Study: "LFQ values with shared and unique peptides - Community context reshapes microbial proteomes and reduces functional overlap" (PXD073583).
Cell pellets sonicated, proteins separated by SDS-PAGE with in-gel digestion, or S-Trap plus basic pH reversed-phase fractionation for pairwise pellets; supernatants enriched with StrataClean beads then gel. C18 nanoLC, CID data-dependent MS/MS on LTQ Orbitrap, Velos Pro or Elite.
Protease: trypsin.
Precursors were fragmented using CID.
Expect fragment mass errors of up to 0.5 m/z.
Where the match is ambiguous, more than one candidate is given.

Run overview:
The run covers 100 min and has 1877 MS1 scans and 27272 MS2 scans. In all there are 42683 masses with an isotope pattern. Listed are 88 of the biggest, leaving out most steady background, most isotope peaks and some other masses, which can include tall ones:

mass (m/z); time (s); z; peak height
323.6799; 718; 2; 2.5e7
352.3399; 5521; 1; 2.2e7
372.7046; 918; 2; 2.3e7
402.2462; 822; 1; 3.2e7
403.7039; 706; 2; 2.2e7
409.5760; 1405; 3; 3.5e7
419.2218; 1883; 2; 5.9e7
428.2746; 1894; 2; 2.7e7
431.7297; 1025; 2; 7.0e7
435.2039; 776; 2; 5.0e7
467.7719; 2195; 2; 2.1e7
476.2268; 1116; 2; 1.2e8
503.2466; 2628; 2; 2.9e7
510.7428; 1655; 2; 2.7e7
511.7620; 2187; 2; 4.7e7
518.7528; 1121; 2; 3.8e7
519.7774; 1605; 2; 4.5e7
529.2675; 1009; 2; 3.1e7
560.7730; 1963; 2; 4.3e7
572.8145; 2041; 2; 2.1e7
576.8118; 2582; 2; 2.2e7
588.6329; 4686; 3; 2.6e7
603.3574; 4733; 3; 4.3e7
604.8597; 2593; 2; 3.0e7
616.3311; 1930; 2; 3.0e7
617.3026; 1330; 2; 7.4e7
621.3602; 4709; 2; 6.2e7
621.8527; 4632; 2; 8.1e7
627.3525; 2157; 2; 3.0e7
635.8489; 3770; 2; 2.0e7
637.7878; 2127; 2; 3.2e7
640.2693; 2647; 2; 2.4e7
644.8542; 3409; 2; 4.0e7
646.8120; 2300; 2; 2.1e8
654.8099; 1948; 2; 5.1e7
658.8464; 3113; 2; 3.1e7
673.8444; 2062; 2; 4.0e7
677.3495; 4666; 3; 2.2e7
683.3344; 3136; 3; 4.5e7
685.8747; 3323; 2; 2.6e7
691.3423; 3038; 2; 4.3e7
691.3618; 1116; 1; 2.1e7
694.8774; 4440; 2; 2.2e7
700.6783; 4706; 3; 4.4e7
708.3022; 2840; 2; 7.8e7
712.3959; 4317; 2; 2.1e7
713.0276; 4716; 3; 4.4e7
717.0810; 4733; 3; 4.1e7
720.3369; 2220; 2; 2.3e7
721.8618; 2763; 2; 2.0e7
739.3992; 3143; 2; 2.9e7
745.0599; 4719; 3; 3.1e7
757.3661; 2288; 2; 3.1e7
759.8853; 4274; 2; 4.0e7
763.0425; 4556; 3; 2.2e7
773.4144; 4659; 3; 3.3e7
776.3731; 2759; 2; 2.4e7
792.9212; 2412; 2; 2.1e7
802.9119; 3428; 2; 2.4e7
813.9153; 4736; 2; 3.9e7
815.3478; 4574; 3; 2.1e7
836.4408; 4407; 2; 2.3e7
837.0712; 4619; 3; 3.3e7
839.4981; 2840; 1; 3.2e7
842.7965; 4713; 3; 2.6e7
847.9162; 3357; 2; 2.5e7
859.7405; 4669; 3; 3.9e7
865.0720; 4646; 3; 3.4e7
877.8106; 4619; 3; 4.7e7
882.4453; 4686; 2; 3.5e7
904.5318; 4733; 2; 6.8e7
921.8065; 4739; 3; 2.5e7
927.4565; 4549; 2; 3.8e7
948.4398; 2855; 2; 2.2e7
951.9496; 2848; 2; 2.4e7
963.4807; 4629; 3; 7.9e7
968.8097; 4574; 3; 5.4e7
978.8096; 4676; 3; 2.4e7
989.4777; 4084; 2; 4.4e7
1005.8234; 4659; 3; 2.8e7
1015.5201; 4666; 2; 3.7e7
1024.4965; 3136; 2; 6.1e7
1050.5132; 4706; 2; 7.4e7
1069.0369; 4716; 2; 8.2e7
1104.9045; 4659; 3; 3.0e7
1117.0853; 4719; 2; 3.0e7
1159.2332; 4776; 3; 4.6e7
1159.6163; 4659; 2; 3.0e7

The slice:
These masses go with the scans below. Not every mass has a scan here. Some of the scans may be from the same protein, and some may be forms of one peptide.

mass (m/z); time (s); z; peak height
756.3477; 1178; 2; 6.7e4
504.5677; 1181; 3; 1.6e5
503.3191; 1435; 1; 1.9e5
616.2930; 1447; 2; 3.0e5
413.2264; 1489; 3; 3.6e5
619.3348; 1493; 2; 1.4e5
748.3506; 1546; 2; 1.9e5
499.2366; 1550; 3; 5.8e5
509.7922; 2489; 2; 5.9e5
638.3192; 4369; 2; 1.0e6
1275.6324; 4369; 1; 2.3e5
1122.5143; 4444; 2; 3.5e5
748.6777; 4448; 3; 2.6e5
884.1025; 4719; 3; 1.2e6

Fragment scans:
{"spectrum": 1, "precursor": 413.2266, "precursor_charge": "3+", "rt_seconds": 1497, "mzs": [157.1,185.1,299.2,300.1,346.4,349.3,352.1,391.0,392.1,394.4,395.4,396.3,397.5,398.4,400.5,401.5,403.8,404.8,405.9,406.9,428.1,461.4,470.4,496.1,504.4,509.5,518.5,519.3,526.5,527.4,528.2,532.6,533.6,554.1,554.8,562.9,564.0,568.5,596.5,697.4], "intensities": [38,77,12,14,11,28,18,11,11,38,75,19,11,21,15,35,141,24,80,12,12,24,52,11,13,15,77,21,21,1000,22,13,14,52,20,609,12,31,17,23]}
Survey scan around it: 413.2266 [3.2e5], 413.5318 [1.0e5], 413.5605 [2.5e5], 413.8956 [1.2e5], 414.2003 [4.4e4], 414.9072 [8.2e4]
What it could be:
1) IANELTANHVR [99%]
Protein: Threonine--tRNA ligase (thrS, A0A1M6AUL9, Butyrivibrio fibrisolvens)
Ions assigned:
y6: 697.4
y6(2+): 349.3
y7(2+): 405.9
y8(2+): 470.4
y9(2+): 527.4
y10(2+): 562.9
b2: 185.1

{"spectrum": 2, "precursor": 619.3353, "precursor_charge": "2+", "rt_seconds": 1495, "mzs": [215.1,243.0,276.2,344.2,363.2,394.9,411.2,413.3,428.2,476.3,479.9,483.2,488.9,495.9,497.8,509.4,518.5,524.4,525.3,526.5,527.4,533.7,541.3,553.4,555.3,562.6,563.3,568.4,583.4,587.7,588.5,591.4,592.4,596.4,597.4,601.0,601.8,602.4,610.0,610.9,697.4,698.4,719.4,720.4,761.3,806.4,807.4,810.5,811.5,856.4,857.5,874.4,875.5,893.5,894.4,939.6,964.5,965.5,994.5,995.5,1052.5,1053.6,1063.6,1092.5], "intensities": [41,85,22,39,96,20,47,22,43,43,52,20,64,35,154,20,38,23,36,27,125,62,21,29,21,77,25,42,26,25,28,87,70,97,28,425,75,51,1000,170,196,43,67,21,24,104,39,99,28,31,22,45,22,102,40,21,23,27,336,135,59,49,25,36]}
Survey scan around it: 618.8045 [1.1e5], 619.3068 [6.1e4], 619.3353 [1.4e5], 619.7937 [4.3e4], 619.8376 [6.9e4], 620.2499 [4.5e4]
What it could be:
1) IANELTANHVR [99%]
Protein: Threonine--tRNA ligase (thrS, A0A1M6AUL9, Butyrivibrio fibrisolvens)
Ions assigned:
y4: 525.3
y5: 596.4
y6: 697.4
y7: 810.5
y8: 939.6
y9(2+): 527.4
b4: 428.2
b5: 541.3
b9: 964.5
b10: 1063.6
p-H2O(2+): 610.0
y5 M+1: 597.4
y6 M+1: 698.4
y7 M+1: 811.5

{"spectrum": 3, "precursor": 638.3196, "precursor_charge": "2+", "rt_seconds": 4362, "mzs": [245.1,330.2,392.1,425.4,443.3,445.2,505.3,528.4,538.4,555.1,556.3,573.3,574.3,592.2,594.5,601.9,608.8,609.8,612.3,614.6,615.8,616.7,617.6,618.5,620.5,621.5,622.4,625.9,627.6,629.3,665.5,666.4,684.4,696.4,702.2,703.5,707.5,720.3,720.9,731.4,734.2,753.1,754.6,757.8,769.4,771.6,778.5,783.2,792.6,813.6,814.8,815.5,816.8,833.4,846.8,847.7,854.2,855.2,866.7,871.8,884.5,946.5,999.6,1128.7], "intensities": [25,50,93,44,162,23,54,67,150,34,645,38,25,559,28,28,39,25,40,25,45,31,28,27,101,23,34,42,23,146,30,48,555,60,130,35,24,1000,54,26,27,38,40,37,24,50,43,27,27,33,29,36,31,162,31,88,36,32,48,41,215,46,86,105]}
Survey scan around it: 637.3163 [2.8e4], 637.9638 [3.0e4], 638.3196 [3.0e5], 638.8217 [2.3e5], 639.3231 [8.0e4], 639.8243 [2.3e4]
What it could be:
1) SLELIQSLDEE [99%]
Protein: Threonine--tRNA ligase (thrS, A0A1M6AUL9, Butyrivibrio fibrisolvens)
Ions assigned:
y3: 392.1
y4: 505.3
y5: 592.2
y6: 720.3
y7: 833.4
y8: 946.5
b3: 330.2
b4: 443.3
b5: 556.3
b6: 684.4
b7: 771.6
b8: 884.5
b9: 999.6
b10: 1128.7
y6-H2O: 702.2
y7-H2O: 815.5
b4-H2O: 425.4
b5-H2O: 538.4
b6-H2O: 666.4
a5: 528.4
p-H2O(2+): 629.3

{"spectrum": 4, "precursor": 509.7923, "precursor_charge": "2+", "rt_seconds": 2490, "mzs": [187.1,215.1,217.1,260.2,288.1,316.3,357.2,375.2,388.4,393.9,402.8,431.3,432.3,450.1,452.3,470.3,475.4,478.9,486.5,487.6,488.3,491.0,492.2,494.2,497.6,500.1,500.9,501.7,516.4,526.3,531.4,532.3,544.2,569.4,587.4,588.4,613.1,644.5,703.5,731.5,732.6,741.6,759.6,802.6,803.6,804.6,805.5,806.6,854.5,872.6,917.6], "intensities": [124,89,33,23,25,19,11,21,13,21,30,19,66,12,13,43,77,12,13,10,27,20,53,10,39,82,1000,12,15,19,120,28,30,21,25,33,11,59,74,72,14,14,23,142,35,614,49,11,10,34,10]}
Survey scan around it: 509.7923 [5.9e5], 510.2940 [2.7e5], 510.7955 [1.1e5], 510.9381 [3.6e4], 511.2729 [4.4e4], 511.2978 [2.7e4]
What it could be:
1) TLTDISQIK [99%]
Protein: Uncharacterized protein (SAMN02745229_03921, A0A1M6FIF5, Butyrivibrio fibrisolvens)
Ions assigned:
y2: 260.2
y4: 475.4
y5: 588.4
y6: 703.5
y7: 804.6
y7(2+): 402.8
b2: 215.1
b4: 431.3
b5: 544.2
b7: 759.6
b8: 872.6
a2: 187.1
a7: 731.5
p-H2O(2+): 500.9
y7 M+1: 805.5

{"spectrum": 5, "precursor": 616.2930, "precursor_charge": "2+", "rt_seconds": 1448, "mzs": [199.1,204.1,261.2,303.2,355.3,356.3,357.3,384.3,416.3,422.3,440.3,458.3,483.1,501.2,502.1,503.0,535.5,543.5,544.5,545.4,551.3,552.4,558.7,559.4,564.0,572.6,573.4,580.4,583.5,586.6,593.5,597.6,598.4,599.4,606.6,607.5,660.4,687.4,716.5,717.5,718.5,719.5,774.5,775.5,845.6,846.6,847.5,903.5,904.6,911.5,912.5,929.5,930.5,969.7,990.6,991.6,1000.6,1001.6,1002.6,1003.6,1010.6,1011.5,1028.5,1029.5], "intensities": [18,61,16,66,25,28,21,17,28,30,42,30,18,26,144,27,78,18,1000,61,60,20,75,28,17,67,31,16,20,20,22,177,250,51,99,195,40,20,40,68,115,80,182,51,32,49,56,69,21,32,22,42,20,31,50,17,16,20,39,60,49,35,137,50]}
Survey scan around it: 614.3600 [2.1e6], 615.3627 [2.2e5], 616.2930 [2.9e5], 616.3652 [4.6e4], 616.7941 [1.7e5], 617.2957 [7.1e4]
What it could be:
1) SGPSENDEIVGK [99%]
Protein: Cell wall-associated hydrolase, NlpC family (SAMN02745229_03525, A0A1M6DH98, Butyrivibrio fibrisolvens)
Ions assigned:
y2: 204.1
y3: 303.2
y4: 416.3
y5: 545.4
y6: 660.4
y7: 774.5
y8: 903.5
y9: 990.6
y10(2+): 544.5
b5: 458.3
b7: 687.4
b9: 929.5
b10: 1028.5
b5-H2O: 440.3
b9-H2O: 911.5
b10-H2O: 1010.6
p-H2O(2+): 607.5
y7 M+1: 775.5
y8 M+1: 904.6
b9 M+1: 930.5
y9 M+1: 991.6
b10 M+1: 1029.5

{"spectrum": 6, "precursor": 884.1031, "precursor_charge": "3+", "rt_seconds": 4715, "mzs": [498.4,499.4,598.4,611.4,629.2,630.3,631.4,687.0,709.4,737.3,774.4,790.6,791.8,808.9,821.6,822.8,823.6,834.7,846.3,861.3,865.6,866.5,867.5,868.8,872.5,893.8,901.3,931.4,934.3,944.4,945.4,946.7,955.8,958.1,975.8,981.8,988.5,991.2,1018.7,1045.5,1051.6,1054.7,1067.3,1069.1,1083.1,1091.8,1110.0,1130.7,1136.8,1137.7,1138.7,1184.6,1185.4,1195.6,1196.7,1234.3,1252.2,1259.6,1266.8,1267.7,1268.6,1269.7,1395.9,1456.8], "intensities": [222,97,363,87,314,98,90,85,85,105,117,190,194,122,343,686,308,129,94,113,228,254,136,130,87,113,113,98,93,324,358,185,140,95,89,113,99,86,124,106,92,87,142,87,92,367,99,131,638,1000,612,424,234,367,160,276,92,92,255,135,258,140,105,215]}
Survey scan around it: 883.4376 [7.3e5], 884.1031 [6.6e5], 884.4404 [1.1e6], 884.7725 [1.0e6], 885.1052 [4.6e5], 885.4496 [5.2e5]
What it could be: none found

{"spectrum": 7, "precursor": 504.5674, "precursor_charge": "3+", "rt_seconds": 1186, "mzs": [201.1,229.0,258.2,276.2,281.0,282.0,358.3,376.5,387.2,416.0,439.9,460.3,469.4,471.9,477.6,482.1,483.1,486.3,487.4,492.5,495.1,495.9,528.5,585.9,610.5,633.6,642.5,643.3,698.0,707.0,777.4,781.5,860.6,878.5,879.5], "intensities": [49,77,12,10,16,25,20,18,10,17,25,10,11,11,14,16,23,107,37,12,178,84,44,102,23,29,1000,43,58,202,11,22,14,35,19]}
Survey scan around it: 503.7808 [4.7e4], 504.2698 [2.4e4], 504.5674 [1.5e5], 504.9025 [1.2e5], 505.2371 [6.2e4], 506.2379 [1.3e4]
What it could be:
1) VELDTSDSNM[Oxidation]KEK [99%]
Protein: Threonine--tRNA ligase (thrS, A0A1M6AUL9, Butyrivibrio fibrisolvens)
Ions assigned:
y9(2+): 528.5
y10(2+): 585.9
y11(2+): 642.5
y12(2+): 707.0
b2: 229.0
y12-H2O(2+): 698.0
a2: 201.1

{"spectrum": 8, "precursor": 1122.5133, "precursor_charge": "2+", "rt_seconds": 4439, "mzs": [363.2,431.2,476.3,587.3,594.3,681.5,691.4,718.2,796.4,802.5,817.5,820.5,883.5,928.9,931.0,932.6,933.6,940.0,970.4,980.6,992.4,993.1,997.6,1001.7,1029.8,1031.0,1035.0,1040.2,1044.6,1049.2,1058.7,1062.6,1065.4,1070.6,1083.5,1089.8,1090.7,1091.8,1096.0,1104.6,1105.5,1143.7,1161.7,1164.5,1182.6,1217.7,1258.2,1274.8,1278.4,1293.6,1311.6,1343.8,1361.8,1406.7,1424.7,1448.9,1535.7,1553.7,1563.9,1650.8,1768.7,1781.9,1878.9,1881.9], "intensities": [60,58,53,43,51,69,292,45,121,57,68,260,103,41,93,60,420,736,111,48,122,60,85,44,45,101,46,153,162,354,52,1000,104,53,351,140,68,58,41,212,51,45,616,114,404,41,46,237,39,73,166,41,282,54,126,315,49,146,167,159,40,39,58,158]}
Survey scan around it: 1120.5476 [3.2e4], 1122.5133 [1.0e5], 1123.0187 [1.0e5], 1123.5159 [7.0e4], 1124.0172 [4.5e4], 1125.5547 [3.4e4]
What it could be:
1) YSDPMSDSSLVELESQISEK [99%]
Protein: Uncharacterized protein (SAMN02745229_03921, A0A1M6FIF5, Butyrivibrio fibrisolvens)
Ions assigned:
y3: 363.2
y4: 476.3
y6: 691.4
y7: 820.5
y8: 933.6
y9: 1062.6
y10: 1161.7
y11: 1274.8
y12: 1361.8
y13: 1448.9
y14: 1563.9
y15: 1650.8
y16: 1781.9
y17: 1878.9
y17(2+): 940.0
y18(2+): 997.6
b5: 594.3
b7: 796.4
b8: 883.5
b9: 970.4
b10: 1083.5
b11: 1182.6
b12: 1311.6
b13: 1424.7
b14: 1553.7
b16: 1768.7
b17: 1881.9
y5-NH3: 587.3
y7-H2O: 802.5
y9-H2O: 1044.6
y10-H2O: 1143.7
y12-H2O: 1343.8
y17-H2O(2+): 931.0
b10-H2O: 1065.4
b11-H2O: 1164.5
b12-H2O: 1293.6
b13-H2O: 1406.7
b14-H2O: 1535.7

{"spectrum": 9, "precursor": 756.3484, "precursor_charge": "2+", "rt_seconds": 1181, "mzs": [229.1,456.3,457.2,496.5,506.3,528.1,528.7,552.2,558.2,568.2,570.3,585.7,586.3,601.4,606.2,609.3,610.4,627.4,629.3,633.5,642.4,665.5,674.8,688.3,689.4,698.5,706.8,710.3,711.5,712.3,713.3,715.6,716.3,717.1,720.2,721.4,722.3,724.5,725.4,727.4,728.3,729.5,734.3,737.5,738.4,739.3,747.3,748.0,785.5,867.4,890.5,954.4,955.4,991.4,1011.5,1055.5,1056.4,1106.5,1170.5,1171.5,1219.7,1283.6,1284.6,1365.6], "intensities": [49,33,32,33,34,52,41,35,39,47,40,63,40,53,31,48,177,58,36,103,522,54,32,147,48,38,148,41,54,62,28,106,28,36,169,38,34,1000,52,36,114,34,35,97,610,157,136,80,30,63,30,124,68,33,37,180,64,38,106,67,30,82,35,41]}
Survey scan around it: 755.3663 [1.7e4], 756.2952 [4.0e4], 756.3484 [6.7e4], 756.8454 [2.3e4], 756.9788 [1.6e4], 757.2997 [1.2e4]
The same neutral mass as scan 7, in a different charge state and at about the same time. Recurring here: that scan's b2, y11(2+) and y12(2+).
What it could be:
1) VELDTSDSNM[Oxidation]KEK [99%]
Protein: Threonine--tRNA ligase (thrS, A0A1M6AUL9, Butyrivibrio fibrisolvens)
Ions assigned:
y5: 665.5
y7: 867.4
y8: 954.4
y9: 1055.5
y10: 1170.5
y11: 1283.6
y11(2+): 642.4
y12(2+): 706.8
b2: 229.1
b4: 457.2
b5: 558.2
b12: 1365.6
y6-H2O: 734.3
y11-H2O(2+): 633.5
b6-H2O: 627.4
p-H2O(2+): 747.3
y8 M+1: 955.4
y9 M+1: 1056.4
y10 M+1: 1171.5
y11 M+1: 1284.6

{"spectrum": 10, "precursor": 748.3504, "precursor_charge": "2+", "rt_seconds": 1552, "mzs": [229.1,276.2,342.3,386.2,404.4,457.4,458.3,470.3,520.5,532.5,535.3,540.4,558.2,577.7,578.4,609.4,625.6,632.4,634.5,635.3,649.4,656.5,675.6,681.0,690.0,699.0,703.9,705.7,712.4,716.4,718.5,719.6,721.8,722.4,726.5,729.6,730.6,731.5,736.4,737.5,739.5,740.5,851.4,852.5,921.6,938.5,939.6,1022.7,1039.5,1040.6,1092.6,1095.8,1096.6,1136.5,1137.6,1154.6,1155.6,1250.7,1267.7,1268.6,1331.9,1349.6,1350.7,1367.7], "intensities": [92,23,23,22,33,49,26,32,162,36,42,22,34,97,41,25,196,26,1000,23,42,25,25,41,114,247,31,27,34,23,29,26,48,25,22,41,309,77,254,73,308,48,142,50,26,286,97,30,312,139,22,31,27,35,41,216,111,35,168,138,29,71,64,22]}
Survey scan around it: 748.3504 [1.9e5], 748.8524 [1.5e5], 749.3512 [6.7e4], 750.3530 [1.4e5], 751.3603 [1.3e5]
Against scan 7, the neutral mass is about 15.99 Da lighter. The peaks in common include scan 7's b2. Moved by the same mass, divided by the ion's charge: that scan's y9(2+) to 520.5, y10(2+) to 577.7, y11(2+) to 634.5, y12(2+) to 699.0.
What it could be:
1) VELDTSDSNMKEK [99%]
Protein: Threonine--tRNA ligase (thrS, A0A1M6AUL9, Butyrivibrio fibrisolvens)
Ions assigned:
y2: 276.2
y3: 404.4
y4: 535.3
y5: 649.4
y6: 736.4
y7: 851.4
y8: 938.5
y9: 1039.5
y9(2+): 520.5
y10: 1154.6
y10(2+): 577.7
y11: 1267.7
y11(2+): 634.5
y12(2+): 699.0
b2: 229.1
b3: 342.3
b5: 558.2
b10: 1092.6
b12: 1349.6
y5-NH3: 632.4
y10-H2O: 1136.5
y10-NH3: 1137.6
y11-NH3: 1250.7
y12-H2O(2+): 690.0
b5-H2O: 540.4
p-H2O(2+): 739.5
y6 M+1: 737.5
y7 M+1: 852.5
y8 M+1: 939.6
y9 M+1: 1040.6
y10 M+1: 1155.6
y11 M+1: 1268.6
b12 M+1: 1350.7

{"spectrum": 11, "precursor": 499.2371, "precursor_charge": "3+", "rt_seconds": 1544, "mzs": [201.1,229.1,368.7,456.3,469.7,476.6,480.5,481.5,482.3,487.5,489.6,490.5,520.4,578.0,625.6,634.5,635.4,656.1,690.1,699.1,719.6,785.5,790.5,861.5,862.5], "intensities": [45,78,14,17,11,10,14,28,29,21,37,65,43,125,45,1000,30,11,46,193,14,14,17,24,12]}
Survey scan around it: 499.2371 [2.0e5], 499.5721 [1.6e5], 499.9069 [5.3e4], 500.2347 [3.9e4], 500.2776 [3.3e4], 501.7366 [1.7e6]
The same neutral mass as scan 10, in a different charge state and at about the same time. The peaks in common include that scan's b2, y9(2+), y10(2+), y11(2+) and y12(2+).
What it could be:
1) VELDTSDSNMKEK [99%]
Protein: Threonine--tRNA ligase (thrS, A0A1M6AUL9, Butyrivibrio fibrisolvens)
Ions assigned:
y9(2+): 520.4
y10(2+): 578.0
y11(2+): 634.5
y12(2+): 699.1
b2: 229.1
b9(2+): 481.5
a2: 201.1

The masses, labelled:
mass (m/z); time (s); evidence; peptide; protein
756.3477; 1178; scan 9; VELDTSDSNM[Oxidation]KEK; thrS
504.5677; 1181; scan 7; VELDTSDSNM[Oxidation]KEK; thrS
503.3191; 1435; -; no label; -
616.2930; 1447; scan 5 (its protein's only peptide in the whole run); SGPSENDEIVGK; Cell wall-associated hydrolase, NlpC family (A0A1M6DH98) (rests on one peptide)
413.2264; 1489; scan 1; IANELTANHVR; thrS
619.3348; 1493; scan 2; IANELTANHVR; thrS
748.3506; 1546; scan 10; VELDTSDSNMKEK; thrS
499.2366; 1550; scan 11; VELDTSDSNMKEK; thrS
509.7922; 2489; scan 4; TLTDISQIK; Uncharacterized protein (A0A1M6FIF5)
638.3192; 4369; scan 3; SLELIQSLDEE; thrS
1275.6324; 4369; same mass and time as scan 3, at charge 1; SLELIQSLDEE; thrS
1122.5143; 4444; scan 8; YSDPMSDSSLVELESQISEK; Uncharacterized protein (A0A1M6FIF5)
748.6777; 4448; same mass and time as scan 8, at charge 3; YSDPMSDSSLVELESQISEK; Uncharacterized protein (A0A1M6FIF5)
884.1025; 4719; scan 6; no label; -

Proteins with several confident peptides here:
- Scans 1, 2, 3, 7, 9, 10 and 11: 3 peptides of Threonine--tRNA ligase (thrS, A0A1M6AUL9, Butyrivibrio fibrisolvens). These scans cover residues 523-546 and 602-612 of its 612 residues.
- Scans 4 and 8: 2 peptides of Uncharacterized protein (SAMN02745229_03921, A0A1M6FIF5, Butyrivibrio fibrisolvens). These scans cover residues 97-116 and 128-136 of its 150 residues.